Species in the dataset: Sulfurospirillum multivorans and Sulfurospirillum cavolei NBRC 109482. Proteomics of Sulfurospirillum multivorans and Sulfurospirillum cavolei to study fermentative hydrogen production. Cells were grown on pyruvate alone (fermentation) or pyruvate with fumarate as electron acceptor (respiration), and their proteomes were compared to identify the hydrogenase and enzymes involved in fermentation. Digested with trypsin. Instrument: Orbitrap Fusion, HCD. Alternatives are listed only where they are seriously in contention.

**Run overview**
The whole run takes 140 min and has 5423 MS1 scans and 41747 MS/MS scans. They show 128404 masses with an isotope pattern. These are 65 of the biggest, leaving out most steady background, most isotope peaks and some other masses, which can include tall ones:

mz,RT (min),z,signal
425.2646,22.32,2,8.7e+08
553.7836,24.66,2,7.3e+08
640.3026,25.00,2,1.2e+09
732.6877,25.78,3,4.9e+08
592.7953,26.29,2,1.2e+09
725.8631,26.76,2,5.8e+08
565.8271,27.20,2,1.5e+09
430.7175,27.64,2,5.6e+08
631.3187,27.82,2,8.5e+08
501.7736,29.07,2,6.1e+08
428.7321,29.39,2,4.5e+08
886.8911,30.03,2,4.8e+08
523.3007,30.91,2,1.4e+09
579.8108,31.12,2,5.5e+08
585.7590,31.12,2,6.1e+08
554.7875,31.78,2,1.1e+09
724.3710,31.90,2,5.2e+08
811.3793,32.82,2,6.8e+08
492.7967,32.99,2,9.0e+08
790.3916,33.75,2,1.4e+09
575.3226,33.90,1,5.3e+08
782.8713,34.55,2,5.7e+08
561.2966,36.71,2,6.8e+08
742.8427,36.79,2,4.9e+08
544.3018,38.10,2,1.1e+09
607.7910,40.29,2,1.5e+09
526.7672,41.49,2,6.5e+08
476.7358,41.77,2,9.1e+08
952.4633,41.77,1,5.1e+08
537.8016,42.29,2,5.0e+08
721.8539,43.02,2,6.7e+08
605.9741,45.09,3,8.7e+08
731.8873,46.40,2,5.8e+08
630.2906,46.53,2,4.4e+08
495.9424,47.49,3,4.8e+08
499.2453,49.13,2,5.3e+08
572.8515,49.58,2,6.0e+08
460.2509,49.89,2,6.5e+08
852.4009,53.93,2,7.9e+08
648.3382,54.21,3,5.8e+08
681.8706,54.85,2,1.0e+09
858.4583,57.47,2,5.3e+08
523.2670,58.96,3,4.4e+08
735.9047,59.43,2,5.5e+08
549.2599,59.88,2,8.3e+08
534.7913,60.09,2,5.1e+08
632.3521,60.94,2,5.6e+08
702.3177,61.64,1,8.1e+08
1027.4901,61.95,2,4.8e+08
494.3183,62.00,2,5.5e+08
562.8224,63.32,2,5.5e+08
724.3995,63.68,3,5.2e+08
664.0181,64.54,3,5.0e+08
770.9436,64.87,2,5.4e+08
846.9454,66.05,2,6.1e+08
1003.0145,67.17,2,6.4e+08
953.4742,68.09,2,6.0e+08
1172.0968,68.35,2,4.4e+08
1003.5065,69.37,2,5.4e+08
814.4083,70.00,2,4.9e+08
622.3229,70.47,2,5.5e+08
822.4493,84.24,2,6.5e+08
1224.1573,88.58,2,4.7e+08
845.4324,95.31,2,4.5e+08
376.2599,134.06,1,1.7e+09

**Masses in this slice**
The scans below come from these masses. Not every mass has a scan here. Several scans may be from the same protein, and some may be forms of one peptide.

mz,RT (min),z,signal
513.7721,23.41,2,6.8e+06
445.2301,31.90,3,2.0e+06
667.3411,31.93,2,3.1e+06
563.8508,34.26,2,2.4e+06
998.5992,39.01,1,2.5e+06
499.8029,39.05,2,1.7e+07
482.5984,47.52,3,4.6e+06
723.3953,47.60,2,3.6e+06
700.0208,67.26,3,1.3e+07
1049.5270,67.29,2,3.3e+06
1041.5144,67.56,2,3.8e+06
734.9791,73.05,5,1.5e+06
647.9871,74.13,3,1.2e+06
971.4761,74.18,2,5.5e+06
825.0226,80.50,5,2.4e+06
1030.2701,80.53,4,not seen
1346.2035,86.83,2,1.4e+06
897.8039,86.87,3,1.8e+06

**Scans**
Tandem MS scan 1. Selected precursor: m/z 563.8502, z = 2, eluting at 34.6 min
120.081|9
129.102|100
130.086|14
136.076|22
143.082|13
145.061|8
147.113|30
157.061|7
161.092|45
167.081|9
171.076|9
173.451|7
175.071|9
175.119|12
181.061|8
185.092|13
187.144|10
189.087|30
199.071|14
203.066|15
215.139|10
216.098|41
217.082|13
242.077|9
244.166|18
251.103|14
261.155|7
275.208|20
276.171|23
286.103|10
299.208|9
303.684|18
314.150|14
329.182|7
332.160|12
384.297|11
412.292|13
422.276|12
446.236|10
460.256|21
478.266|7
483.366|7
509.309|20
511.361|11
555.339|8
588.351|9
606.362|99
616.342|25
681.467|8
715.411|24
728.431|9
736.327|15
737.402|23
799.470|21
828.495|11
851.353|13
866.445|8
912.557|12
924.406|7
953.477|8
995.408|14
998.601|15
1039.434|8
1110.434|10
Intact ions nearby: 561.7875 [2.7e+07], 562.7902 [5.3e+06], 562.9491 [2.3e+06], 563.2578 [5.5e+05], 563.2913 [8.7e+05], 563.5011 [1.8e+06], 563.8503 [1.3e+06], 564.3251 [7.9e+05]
Best candidate: KGLIVGIANNK
Certainty: 0.99
Protein: Enoyl-[acyl-carrier-protein] reductase [NADH] (fabI, A0AA86AJH2)
Labelled peaks: y1-H2O at 129.102 | y1-NH3 at 130.086 | y1 at 147.113 | y2 at 261.155 | b3 at 299.208 | a4 at 384.297 | b4 at 412.292 | y4 at 446.236 | a5 at 483.366 | b5 at 511.361 | prec-NH3 2+ at 555.339 | y6 at 616.342 | b7 at 681.467 | y7 at 715.411 | y8 at 828.495 | y10 at 998.601
Probably co-isolated: TSDYDRSVDGSDSEMPSFKK, charge 4, m/z 563.50; its peaks: b2 at 189.087 | y2 at 275.208 | y3 at 422.276 | y4 at 509.309 | y5 at 606.362 | y6 at 737.402 | y7 at 866.445 | b8 at 924.406 | y8 at 953.477 | b9 at 1039.434

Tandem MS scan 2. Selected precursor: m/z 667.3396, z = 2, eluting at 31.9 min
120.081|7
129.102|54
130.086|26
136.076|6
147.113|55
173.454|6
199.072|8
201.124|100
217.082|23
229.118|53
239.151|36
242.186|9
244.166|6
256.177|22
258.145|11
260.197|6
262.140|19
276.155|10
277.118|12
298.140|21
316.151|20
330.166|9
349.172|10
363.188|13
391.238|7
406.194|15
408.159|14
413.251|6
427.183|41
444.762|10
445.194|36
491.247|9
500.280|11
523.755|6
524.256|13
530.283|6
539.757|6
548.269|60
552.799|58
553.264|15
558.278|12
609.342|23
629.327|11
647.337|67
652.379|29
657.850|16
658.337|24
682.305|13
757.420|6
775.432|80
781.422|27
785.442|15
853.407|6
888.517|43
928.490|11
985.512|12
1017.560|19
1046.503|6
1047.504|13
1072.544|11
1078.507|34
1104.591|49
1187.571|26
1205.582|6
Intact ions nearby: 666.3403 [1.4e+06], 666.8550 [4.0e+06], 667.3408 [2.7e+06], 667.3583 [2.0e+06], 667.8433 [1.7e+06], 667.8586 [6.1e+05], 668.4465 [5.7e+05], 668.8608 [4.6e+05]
Best candidate: VRPIADEFGSDK
Certainty: 0.99
Protein: Enoyl-[acyl-carrier-protein] reductase [NADH] (fabI, A0AA86AJH2)
Labelled peaks: F immonium at 120.081 | y1-H2O at 129.102 | y1-NH3 at 130.086 | y1 at 147.113 | b2-NH3 at 239.151 | b2 at 256.177 | y2 at 262.140 | y3 at 349.172 | y4 at 406.194 | y10 2+ at 539.757 | y5 at 553.264 | b6 at 652.379 | prec-H2O 2+ at 658.337 | y6 at 682.305 | b7 at 781.422 | b8 at 928.490 | b9 at 985.512 | b10 at 1072.544 | y10 at 1078.507 | b11 at 1187.571
Probably co-isolated: DLSEIKVGGASEK, charge 2, m/z 666.85; its peaks: b2 at 229.118 | y2 at 276.155 | b3 at 316.151 | y3 at 363.188 | b4 at 445.194 | y5 at 491.247 | y6 at 548.269 | b5 at 558.278 | y7 at 647.337 | y8 at 775.432 | b7 at 785.442 | y9 at 888.517 | y10 at 1017.560 | y11 at 1104.591

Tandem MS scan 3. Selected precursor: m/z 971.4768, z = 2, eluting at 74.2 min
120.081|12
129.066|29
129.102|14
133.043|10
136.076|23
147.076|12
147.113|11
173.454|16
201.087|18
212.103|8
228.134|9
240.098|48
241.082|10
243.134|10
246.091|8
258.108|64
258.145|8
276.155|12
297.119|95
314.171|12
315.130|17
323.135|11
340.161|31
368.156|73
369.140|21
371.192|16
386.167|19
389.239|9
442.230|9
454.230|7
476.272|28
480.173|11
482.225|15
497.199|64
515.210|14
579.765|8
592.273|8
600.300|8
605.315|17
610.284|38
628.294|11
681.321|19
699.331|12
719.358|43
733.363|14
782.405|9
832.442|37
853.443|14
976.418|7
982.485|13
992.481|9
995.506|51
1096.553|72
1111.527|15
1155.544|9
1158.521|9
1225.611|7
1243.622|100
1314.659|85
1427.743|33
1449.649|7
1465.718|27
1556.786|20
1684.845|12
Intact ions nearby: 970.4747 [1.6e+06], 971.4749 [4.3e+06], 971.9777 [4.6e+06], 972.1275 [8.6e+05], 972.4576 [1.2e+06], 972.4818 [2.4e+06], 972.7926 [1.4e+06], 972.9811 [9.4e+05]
Best candidate: EQGAELAFTYLNESLEK
Certainty: 0.99
Protein: Enoyl-[acyl-carrier-protein] reductase [NADH] (fabI, A0AA86AJH2)
Labelled peaks: F immonium at 120.081 | int(GA) at 129.066 | y1-H2O at 129.102 | Y immonium at 136.076 | y1 at 147.113 | int(AE) at 201.087 | int(LN) at 228.134 | b2-H2O at 240.098 | b2-NH3 at 241.082 | int(EL) at 243.134 | b2 at 258.108 | y2-H2O at 258.145 | y2 at 276.155 | b3-H2O at 297.119 | int(AEL) at 314.171 | b3 at 315.130 | b4-H2O at 368.156 | b4-NH3 at 369.140 | int(GAEL) at 371.192 | b4 at 386.167 | y3 at 389.239 | y4 at 476.272 | b5-H2O at 497.199 | b5 at 515.210 | a6 at 600.300 | y5 at 605.315 | b6-H2O at 610.284 | b6 at 628.294 | b7-H2O at 681.321 | b7 at 699.331 | y6 at 719.358 | y7 at 832.442 | y8 at 995.506 | y9 at 1096.553 | y10-H2O at 1225.611 | y10 at 1243.622 | y11 at 1314.659 | y12 at 1427.743 | b13-NH3 at 1449.649 | y13 at 1556.786 | y15 at 1684.845
Probably co-isolated: YPTHGDFASISLC(+57.02)PGSLEEAYTETIR, charge 3, m/z 972.13; its peaks: y6 at 782.405 | y7 at 853.443 | b9 at 976.418 | y8 at 982.485 | y9 at 1111.527 | y13 at 1465.718

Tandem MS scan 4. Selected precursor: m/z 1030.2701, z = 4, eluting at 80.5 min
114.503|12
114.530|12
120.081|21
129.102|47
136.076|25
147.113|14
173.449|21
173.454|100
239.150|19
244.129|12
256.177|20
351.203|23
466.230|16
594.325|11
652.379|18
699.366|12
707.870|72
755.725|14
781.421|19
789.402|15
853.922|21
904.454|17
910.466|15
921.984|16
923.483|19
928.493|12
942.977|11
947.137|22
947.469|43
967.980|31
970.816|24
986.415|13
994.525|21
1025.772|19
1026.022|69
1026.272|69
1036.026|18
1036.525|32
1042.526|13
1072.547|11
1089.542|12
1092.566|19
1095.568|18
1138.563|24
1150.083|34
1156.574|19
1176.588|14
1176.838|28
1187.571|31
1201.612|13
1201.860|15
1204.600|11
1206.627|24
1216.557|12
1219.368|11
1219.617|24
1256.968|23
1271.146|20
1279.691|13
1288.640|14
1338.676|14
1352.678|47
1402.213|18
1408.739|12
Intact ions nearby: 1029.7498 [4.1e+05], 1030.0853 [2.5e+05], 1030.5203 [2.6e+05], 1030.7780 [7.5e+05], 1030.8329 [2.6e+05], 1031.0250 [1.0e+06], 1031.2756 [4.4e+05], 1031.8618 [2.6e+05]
Relative to scan 2, this peptide measures about 2784.39 Da heavier. The peaks in common include that scan's b2, b6, b7, b8, b10, b11 and y1.
Best candidate: VRPIADEFGSDKVYELDINNPSHLEALTASLEKDFGK
Certainty: 0.99
Protein: Enoyl-[acyl-carrier-protein] reductase [NADH] (fabI, A0AA86AJH2)
Labelled peaks: b2-NH3 2+ at 120.081 | y1-H2O at 129.102 | Y immonium at 136.076 | y1 at 147.113 | b2-NH3 at 239.150 | int(DK) at 244.129 | b2 at 256.177 | y3 at 351.203 | y4 at 466.230 | y5 at 594.325 | b6 at 652.379 | b13 2+ at 707.870 | b7 at 781.421 | b14 2+ at 789.402 | b15 2+ at 853.922 | b16 2+ at 910.466 | y17 2+ at 921.984 | y8 at 923.483 | b8 at 928.493 | b25 3+ at 947.137 | b25 3+ isotope at 947.469 | b17 2+ at 967.980 | b26 3+ at 970.816 | y9 at 994.525 | prec-H2O 4+ at 1025.772 | prec-NH3 4+ at 1026.022 | prec-NH3 4+ isotope at 1026.272 | y19 2+ at 1036.026 | y19 2+ isotope at 1036.525 | b10 at 1072.547 | y20 2+ at 1092.566 | y10 at 1095.568 | b20 2+ at 1138.563 | y21 2+ at 1150.083 | b11 at 1187.571 | y22 2+ at 1206.627 | y23 2+ at 1271.146 | y12 at 1279.691 | y24 2+ at 1352.678 | y25 2+ at 1402.213 | y13 at 1408.739

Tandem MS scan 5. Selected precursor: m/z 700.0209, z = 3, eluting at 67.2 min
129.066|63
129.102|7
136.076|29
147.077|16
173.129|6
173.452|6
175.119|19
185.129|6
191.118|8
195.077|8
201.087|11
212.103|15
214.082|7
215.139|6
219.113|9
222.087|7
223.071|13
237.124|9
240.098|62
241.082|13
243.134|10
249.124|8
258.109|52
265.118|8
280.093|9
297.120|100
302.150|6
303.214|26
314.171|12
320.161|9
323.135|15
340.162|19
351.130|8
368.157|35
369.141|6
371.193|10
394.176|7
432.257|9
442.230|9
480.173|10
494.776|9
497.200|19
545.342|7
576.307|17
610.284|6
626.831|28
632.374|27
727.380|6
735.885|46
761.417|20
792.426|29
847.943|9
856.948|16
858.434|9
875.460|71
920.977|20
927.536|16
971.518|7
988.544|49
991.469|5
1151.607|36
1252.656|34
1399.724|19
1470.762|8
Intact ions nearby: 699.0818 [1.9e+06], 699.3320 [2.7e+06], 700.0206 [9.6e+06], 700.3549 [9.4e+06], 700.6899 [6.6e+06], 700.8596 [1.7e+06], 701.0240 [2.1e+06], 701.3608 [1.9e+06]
Compared with scan 3, the neutral mass is about 156.10 Da heavier. Shared peaks include scan 3's b2. Moved by the same mass: that scan's y1 to 303.214 (y2 here), y2 to 432.257 (y3 here), y3 to 545.342 (y4 here), y4 to 632.374 (y5 here), y5 to 761.417 (y6 here).
Best candidate: EQGAELAFTYLNESLEKR
Certainty: 0.99
Protein: Enoyl-[acyl-carrier-protein] reductase [NADH] (fabI, A0AA86AJH2)
Labelled peaks: int(GA) at 129.066 | Y immonium at 136.076 | y1 at 175.119 | int(LA) at 185.129 | int(AF-CO) at 191.118 | int(AE) at 201.087 | int(EL-CO) at 215.139 | int(AF) at 219.113 | int(TY-CO) at 237.124 | b2-H2O at 240.098 | b2-NH3 at 241.082 | int(EL) at 243.134 | int(FT) at 249.124 | b2 at 258.109 | int(TY) at 265.118 | b3-H2O at 297.120 | int(AFT-H2O) at 302.150 | y2 at 303.214 | int(AEL) at 314.171 | int(AFT) at 320.161 | b4-H2O at 368.157 | b4-NH3 at 369.141 | int(GAEL) at 371.193 | y3 at 432.257 | y8 2+ at 494.776 | b5-H2O at 497.200 | y4 at 545.342 | y9 2+ at 576.307 | b6-H2O at 610.284 | y10 2+ at 626.831 | y5 at 632.374 | y12 2+ at 735.885 | y6 at 761.417 | y13 2+ at 792.426 | y14-H2O 2+ at 847.943 | y14 2+ at 856.948 | y7-NH3 at 858.434 | y7 at 875.460 | y16 2+ at 920.977 | y8-NH3 at 971.518 | y8 at 988.544 | y9 at 1151.607 | y10 at 1252.656 | y11 at 1399.724 | y12 at 1470.762

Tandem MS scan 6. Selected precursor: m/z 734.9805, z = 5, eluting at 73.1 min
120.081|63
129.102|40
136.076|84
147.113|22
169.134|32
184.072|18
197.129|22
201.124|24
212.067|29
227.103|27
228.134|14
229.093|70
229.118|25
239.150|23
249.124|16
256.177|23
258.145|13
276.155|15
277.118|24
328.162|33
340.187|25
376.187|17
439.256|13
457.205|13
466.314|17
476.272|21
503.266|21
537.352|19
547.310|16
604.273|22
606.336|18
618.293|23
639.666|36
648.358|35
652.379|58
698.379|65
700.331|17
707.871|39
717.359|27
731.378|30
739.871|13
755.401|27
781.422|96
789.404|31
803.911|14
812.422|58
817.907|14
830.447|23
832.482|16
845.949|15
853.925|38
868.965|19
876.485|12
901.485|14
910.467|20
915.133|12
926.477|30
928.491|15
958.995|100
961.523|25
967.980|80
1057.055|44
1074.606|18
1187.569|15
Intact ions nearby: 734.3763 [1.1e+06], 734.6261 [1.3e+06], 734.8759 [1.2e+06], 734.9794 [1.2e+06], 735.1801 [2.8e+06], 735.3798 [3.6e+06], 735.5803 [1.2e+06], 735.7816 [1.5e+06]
Compared with scan 4, the neutral mass is about 447.19 Da lighter. Recurring here: scan 4's b8, b11, b13 2+, b14 2+, b15 2+, b16 2+, b17 2+ and y1. Shifted by that mass, divided by the ion's charge: scan 4's y17 2+ to 698.379 (y13 2+ here), y19 2+ to 812.422 (y15 2+ here), y20 2+ to 868.965 (y16 2+ here), y21 2+ to 926.477 (y17 2+ here).
Best candidate: VRPIADEFGSDKVYELDINNPSHLEALTASLEK
Certainty: 0.99
Protein: Enoyl-[acyl-carrier-protein] reductase [NADH] (fabI, A0AA86AJH2)
Labelled peaks: b2-NH3 2+ at 120.081 | y1-H2O at 129.102 | Y immonium at 136.076 | y1 at 147.113 | int(SL) at 201.124 | int(IN) at 228.134 | int(NN) at 229.093 | int(LD) at 229.118 | b2-NH3 at 239.150 | int(EF-CO) at 249.124 | b2 at 256.177 | y2-H2O at 258.145 | y2 at 276.155 | int(EF) at 277.118 | int(DINN) at 457.205 | b4 at 466.314 | y4 at 476.272 | b5 at 537.352 | y5 at 547.310 | y11 2+ at 606.336 | y6 at 648.358 | b6 at 652.379 | y13 2+ at 698.379 | b13 2+ at 707.871 | prec-H2O 5+ at 731.378 | y14 2+ at 755.401 | b7 at 781.422 | b14 2+ at 789.404 | y15-NH3 2+ at 803.911 | y15 2+ at 812.422 | y8 at 832.482 | b15 2+ at 853.925 | y16 2+ at 868.965 | b16 2+ at 910.467 | y25 3+ at 915.133 | y17 2+ at 926.477 | b8 at 928.491 | y9 at 961.523 | b17 2+ at 967.980 | y10 at 1074.606 | b11 at 1187.569

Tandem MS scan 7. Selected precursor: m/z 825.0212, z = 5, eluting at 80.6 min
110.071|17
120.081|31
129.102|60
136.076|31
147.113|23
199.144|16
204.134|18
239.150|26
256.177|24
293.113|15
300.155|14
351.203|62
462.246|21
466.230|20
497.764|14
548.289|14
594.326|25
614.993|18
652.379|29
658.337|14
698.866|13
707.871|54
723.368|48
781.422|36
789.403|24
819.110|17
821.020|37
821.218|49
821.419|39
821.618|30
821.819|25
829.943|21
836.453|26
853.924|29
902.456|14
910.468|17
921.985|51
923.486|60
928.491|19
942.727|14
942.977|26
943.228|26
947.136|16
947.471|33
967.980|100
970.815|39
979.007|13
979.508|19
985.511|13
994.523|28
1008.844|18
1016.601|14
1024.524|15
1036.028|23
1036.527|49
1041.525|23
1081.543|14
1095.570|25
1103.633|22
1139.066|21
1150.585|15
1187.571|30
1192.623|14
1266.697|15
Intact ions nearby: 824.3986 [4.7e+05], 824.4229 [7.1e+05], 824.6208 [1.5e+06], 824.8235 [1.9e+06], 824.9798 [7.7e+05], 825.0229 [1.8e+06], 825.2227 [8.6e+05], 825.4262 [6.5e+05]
Best candidate: VRPIADEFGSDKVYELDINNPSHLEALTASLEKDFGK with an M+3 precursor
Certainty: 0.70
Runners-up: VRPIADEFGSDKVYELDINN(+0.98)PSHLEALTASLEKDFGK with an M+2 precursor - 0.20; VRPIADEFGSDKVYELDIN(+0.98)NPSHLEALTASLEKDFGK with an M+2 precursor - 0.05
The 1 Da shift has two readings: isotope or deamidation.
Protein: Enoyl-[acyl-carrier-protein] reductase [NADH] (fabI, A0AA86AJH2)
Labelled peaks, assuming the first: H immonium at 110.071 | b2-NH3 2+ at 120.081 | y1-H2O at 129.102 | Y immonium at 136.076 | y1 at 147.113 | y2 at 204.134 | b2-NH3 at 239.150 | b2 at 256.177 | int(YE) at 293.113 | int(IAD) at 300.155 | y3 at 351.203 | y8 2+ at 462.246 | y4 at 466.230 | y9 2+ at 497.764 | y10 2+ at 548.289 | y5 at 594.326 | y17 3+ at 614.993 | b6 at 652.379 | b12 2+ at 658.337 | b13-H2O 2+ at 698.866 | b13 2+ at 707.871 | y6 at 723.368 | b7 at 781.422 | b14 2+ at 789.403 | prec-NH3 5+ at 821.020 | prec-NH3 5+ isotope at 821.218 | prec-NH3 5+ 2nd isotope at 821.419 | prec-NH3 5+ 3rd isotope at 821.618 | y15 2+ at 829.943 | y7 at 836.453 | b15 2+ at 853.924 | b16 2+ at 910.468 | y17 2+ at 921.985 | y8 at 923.486 | b8 at 928.491 | b25 3+ at 947.136 | b25 3+ isotope at 947.471 | b17 2+ at 967.980 | b26 3+ at 970.815 | y18 2+ at 979.007 | y18 2+ isotope at 979.508 | b9 at 985.511 | y9 at 994.523 | b18 2+ at 1024.524 | y19 2+ at 1036.028 | y19 2+ isotope at 1036.527 | b19 2+ at 1081.543 | y10 at 1095.570 | b11 at 1187.571

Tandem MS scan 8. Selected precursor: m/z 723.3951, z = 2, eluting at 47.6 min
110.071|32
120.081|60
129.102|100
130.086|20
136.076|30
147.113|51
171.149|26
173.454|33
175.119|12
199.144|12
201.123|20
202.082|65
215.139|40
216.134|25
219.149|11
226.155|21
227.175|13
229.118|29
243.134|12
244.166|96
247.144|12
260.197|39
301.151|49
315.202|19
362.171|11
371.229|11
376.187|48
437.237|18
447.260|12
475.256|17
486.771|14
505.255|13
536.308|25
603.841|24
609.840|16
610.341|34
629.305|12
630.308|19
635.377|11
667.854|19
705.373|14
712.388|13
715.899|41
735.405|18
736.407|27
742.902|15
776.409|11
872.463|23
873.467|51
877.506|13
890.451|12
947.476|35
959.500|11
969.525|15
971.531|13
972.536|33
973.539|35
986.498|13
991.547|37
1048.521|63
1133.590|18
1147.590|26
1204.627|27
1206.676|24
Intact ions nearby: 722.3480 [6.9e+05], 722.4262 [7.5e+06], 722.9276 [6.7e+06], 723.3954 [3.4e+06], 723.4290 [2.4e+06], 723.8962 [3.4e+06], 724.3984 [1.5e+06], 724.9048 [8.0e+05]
Best candidate: IDFVVHSVAYAPK
Certainty: 0.99
Protein: Enoyl-[acyl-carrier-protein] reductase [NADH] (fabI, A0AA86AJH2)
Labelled peaks: H immonium at 110.071 | F immonium at 120.081 | y1-H2O at 129.102 | y1-NH3 at 130.086 | Y immonium at 136.076 | y1 at 147.113 | a2 at 201.123 | y2-H2O at 226.155 | b2 at 229.118 | y2 at 244.166 | y3 at 315.202 | int(DFV) at 362.171 | b3 at 376.187 | a4 at 447.260 | b4 at 475.256 | y7 at 735.405 | y8 at 872.463 | y9 at 971.531

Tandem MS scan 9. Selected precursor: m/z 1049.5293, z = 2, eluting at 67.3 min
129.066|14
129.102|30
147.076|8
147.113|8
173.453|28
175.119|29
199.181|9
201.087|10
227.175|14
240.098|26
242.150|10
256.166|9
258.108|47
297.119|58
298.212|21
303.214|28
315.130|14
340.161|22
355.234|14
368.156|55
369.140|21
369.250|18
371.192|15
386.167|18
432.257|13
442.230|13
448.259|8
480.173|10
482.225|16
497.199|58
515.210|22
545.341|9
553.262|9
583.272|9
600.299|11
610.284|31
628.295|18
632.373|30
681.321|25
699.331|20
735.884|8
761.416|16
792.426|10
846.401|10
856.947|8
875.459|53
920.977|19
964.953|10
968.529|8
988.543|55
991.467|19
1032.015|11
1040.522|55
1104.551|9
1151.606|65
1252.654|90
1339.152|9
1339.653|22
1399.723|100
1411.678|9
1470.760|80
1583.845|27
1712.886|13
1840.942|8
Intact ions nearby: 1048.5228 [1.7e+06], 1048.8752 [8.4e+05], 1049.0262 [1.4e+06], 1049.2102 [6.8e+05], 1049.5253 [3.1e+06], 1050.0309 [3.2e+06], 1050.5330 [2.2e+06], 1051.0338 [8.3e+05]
Same neutral mass as scan 5, in a different charge state and at about the same time. Shared peaks include scan 5's y9, y10, y11, y12, y12 2+, y13 2+, y14 2+ and y16 2+.
Best candidate: EQGAELAFTYLNESLEKR
Certainty: 0.99
Protein: Enoyl-[acyl-carrier-protein] reductase [NADH] (fabI, A0AA86AJH2)
Labelled peaks: int(GA) at 129.066 | y1 at 175.119 | int(AE) at 201.087 | b2-H2O at 240.098 | b2 at 258.108 | b3-H2O at 297.119 | y2 at 303.214 | b3 at 315.130 | b4-H2O at 368.156 | b4-NH3 at 369.140 | int(GAEL) at 371.192 | b4 at 386.167 | y3 at 432.257 | b5-H2O at 497.199 | b5 at 515.210 | y4 at 545.341 | a6 at 600.299 | b6-H2O at 610.284 | b6 at 628.295 | y5 at 632.373 | b7-H2O at 681.321 | b7 at 699.331 | y12 2+ at 735.884 | y6 at 761.416 | y13 2+ at 792.426 | b8 at 846.401 | y14 2+ at 856.947 | y7 at 875.459 | y16 2+ at 920.977 | y8 at 988.543 | prec-H2O 2+ at 1040.522 | y9 at 1151.606 | y10 at 1252.654 | y11 at 1399.723 | y12 at 1470.760 | y13 at 1583.845 | y14 at 1712.886 | y16 at 1840.942

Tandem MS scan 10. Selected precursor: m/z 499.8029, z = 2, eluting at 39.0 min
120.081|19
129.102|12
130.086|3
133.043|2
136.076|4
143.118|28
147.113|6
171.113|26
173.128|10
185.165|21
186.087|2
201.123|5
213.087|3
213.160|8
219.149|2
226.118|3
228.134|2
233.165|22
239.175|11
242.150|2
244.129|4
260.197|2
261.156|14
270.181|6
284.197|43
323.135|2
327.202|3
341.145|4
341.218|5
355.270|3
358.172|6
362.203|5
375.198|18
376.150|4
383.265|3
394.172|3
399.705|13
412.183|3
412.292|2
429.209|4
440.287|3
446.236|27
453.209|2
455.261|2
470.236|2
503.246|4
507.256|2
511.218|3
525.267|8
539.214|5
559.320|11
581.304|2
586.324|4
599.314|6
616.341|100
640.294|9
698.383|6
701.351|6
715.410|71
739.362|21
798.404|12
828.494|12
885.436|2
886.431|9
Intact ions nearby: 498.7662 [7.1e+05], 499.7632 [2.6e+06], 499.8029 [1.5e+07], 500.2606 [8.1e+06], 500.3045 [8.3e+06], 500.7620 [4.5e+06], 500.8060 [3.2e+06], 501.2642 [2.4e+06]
Compared with scan 1, this peptide measures about 128.09 Da lighter. The peaks in common include scan 1's y1, y2, y4, y6, y7 and y8. Moved by the same mass: that scan's b3 to 171.113 (b2 here), b4 to 284.197 (b3 here), b5 to 383.265 (b4 here).
Best candidate: GLIVGIANNK
Certainty: 0.99
Protein: Enoyl-[acyl-carrier-protein] reductase [NADH] (fabI, A0AA86AJH2)
Labelled peaks: y1-H2O at 129.102 | y1-NH3 at 130.086 | a2 at 143.118 | y1 at 147.113 | b2 at 171.113 | int(IV-CO) at 185.165 | int(AN) at 186.087 | int(IV) at 213.160 | int(GIA) at 242.150 | y2-NH3 at 244.129 | y2 at 261.156 | int(IVG) at 270.181 | b3 at 284.197 | int(VGIA) at 341.218 | a4 at 355.270 | y3-NH3 at 358.172 | y3 at 375.198 | b4 at 383.265 | a5 at 412.292 | y4-NH3 at 429.209 | b5 at 440.287 | y4 at 446.236 | y5 at 559.320 | y6-NH3 at 599.314 | y6 at 616.341 | y7-NH3 at 698.383 | y7 at 715.410 | y8 at 828.494
Probably co-isolated: LFVDYTNK, charge 2, m/z 500.26; its peaks: y3 at 362.203 | y4 at 525.267 | y5 at 640.294 | b6 at 739.362 | y7 at 886.431

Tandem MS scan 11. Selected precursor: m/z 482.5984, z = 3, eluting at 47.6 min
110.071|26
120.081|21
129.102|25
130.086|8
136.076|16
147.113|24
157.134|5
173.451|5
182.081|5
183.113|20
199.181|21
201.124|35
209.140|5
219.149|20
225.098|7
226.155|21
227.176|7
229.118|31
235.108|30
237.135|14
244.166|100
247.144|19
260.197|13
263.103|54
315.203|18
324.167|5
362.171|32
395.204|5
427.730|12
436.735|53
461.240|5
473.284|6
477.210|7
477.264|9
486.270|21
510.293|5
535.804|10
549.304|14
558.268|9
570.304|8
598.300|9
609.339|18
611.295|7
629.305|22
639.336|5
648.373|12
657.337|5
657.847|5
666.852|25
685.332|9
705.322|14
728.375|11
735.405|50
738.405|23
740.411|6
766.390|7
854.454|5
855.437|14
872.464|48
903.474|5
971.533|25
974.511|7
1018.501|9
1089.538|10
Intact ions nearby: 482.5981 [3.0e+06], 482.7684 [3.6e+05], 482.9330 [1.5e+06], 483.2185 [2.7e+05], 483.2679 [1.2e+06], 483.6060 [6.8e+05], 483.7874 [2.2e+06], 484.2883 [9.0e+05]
Same neutral mass as scan 8, at another charge and at about the same time. Shared peaks include that scan's b2, y1, y2, y3, y7, y8 and y9.
Best candidate: IDFVVHSVAYAPK
Certainty: 0.99
Protein: Enoyl-[acyl-carrier-protein] reductase [NADH] (fabI, A0AA86AJH2)
Labelled peaks: H immonium at 110.071 | F immonium at 120.081 | y1-H2O at 129.102 | y1-NH3 at 130.086 | Y immonium at 136.076 | y1 at 147.113 | a2 at 201.124 | int(VH-CO) at 209.140 | int(FV-CO) at 219.149 | int(HS) at 225.098 | y2-H2O at 226.155 | b2 at 229.118 | int(AY) at 235.108 | int(VH) at 237.135 | y2 at 244.166 | int(FV) at 247.144 | int(DF) at 263.103 | y3 at 315.203 | int(VHS) at 324.167 | int(DFV) at 362.171 | int(HSVA) at 395.204 | y8-H2O 2+ at 427.730 | y8 2+ at 436.735 | y4-NH3 at 461.240 | y9-H2O 2+ at 477.264 | y9 2+ at 486.270 | y10 2+ at 535.804 | y5 at 549.304 | y11 2+ at 609.339 | y6 at 648.373 | y12-H2O 2+ at 657.847 | y12 2+ at 666.852 | y7 at 735.405 | y8-H2O at 854.454 | y8-NH3 at 855.437 | y8 at 872.464 | y9 at 971.533

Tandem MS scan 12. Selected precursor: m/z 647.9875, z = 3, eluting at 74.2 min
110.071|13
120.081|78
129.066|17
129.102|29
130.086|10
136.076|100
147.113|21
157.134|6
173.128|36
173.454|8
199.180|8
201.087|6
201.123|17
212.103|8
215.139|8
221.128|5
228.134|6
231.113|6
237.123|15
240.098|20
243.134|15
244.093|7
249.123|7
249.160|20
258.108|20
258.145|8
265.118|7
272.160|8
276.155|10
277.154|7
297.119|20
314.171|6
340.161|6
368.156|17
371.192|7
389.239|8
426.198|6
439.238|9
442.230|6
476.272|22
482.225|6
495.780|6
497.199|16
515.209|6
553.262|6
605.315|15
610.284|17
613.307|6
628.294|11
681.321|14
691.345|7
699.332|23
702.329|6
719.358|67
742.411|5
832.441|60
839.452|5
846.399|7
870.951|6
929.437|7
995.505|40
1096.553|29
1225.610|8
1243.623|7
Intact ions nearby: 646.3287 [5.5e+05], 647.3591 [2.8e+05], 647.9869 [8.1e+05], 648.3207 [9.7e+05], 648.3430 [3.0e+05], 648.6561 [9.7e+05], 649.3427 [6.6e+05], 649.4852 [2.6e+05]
The same neutral mass as scan 3, in a different charge state and at about the same time. Shared peaks include that scan's y3, y4, y5, y6, y7, y8, y9 and y10.
Best candidate: EQGAELAFTYLNESLEK
Certainty: 0.99
Protein: Enoyl-[acyl-carrier-protein] reductase [NADH] (fabI, A0AA86AJH2)
Labelled peaks: F immonium at 120.081 | int(GA) at 129.066 | y1-H2O at 129.102 | y1-NH3 at 130.086 | Y immonium at 136.076 | y1 at 147.113 | int(SL-CO) at 173.128 | int(AE) at 201.087 | int(SL) at 201.123 | int(EL-CO) at 215.139 | int(FT-CO) at 221.128 | int(LN) at 228.134 | int(FT-H2O) at 231.113 | int(TY-CO) at 237.123 | b2-H2O at 240.098 | int(EL) at 243.134 | int(NE) at 244.093 | int(FT) at 249.123 | int(YL-CO) at 249.160 | b2 at 258.108 | y2-H2O at 258.145 | int(TY) at 265.118 | y2 at 276.155 | int(YL) at 277.154 | b3-H2O at 297.119 | int(AEL) at 314.171 | b4-H2O at 368.156 | int(GAEL) at 371.192 | y3 at 389.239 | y4 at 476.272 | b5-H2O at 497.199 | b5 at 515.209 | y5 at 605.315 | b6-H2O at 610.284 | y10-H2O 2+ at 613.307 | b6 at 628.294 | b7-H2O at 681.321 | b7 at 699.332 | y6-NH3 at 702.329 | y6 at 719.358 | y7 at 832.441 | b8 at 846.399 | b9-H2O at 929.437 | y8 at 995.505 | y9 at 1096.553 | y10-H2O at 1225.610 | y10 at 1243.623

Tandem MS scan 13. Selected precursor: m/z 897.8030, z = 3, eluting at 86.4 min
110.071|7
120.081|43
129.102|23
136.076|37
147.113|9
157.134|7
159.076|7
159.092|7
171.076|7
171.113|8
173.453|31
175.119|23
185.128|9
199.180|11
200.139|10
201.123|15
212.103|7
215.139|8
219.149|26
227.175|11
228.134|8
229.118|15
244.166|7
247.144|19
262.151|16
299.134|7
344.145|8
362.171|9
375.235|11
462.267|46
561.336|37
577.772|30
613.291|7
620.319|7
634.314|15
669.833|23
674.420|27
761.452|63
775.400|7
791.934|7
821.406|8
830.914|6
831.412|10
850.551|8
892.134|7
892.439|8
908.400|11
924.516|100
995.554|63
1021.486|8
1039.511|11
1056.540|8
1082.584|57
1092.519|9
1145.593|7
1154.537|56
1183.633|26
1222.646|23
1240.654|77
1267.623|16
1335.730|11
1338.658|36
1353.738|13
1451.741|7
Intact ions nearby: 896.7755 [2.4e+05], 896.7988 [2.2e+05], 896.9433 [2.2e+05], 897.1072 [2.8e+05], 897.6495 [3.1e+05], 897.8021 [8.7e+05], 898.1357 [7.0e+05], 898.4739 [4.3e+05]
Best candidate: FVDTTKEAFDIALGTSAYSLVSLSR
Certainty: 0.99
Protein: Enoyl-[acyl-carrier-protein] reductase [NADH] (fabI, A0AA86AJH2)
Labelled peaks: F immonium at 120.081 | Y immonium at 136.076 | int(IA-CO) at 157.134 | int(GT) at 159.076 | int(LG) at 171.113 | y1 at 175.119 | int(IA) at 185.128 | int(SL) at 201.123 | a2 at 219.149 | int(DI) at 229.118 | b2 at 247.144 | y2 at 262.151 | b3 at 362.171 | y3 at 375.235 | y4 at 462.267 | y5 at 561.336 | b10 2+ at 577.772 | b11 2+ at 634.314 | b12 2+ at 669.833 | y6 at 674.420 | y7 at 761.452 | b7 at 821.406 | prec-NH3 3+ at 892.134 | b8 at 892.439 | y8 at 924.516 | y9 at 995.554 | b9 at 1039.511 | y10 at 1082.584 | b10 at 1154.537 | y11 at 1183.633 | y12-H2O at 1222.646 | y12 at 1240.654 | b11 at 1267.623 | y13-H2O at 1335.730 | b12 at 1338.658 | y13 at 1353.738 | b13 at 1451.741

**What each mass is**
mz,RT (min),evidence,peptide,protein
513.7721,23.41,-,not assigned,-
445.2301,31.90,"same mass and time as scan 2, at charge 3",VRPIADEFGSDK,fabI
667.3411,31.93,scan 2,VRPIADEFGSDK,fabI
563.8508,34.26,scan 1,KGLIVGIANNK,fabI
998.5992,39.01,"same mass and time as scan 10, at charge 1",GLIVGIANNK,fabI
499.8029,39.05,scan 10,GLIVGIANNK,fabI
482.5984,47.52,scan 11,IDFVVHSVAYAPK,fabI
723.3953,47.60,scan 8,IDFVVHSVAYAPK,fabI
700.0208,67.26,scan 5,EQGAELAFTYLNESLEKR,fabI
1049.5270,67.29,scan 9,EQGAELAFTYLNESLEKR,fabI
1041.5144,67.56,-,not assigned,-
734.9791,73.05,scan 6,VRPIADEFGSDKVYELDINNPSHLEALTASLEK,fabI
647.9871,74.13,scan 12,EQGAELAFTYLNESLEK,fabI
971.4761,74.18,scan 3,EQGAELAFTYLNESLEK,fabI
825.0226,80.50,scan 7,VRPIADEFGSDKVYELDINNPSHLEALTASLEKDFGK with an M+3 precursor (uncertain),fabI
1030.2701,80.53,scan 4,VRPIADEFGSDKVYELDINNPSHLEALTASLEKDFGK,fabI
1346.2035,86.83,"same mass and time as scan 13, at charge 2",FVDTTKEAFDIALGTSAYSLVSLSR,fabI
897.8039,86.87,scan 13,FVDTTKEAFDIALGTSAYSLVSLSR,fabI

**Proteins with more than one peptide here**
- Scans 1, 2, 3, 4, 5, 6, 7, 8, 9, 10, 11, 12 and 13: 9 peptides of Enoyl-[acyl-carrier-protein] reductase [NADH] (fabI, A0AA86AJH2). These scans cover residues 7-17, 29-96 and 103-127 of its 273 residues.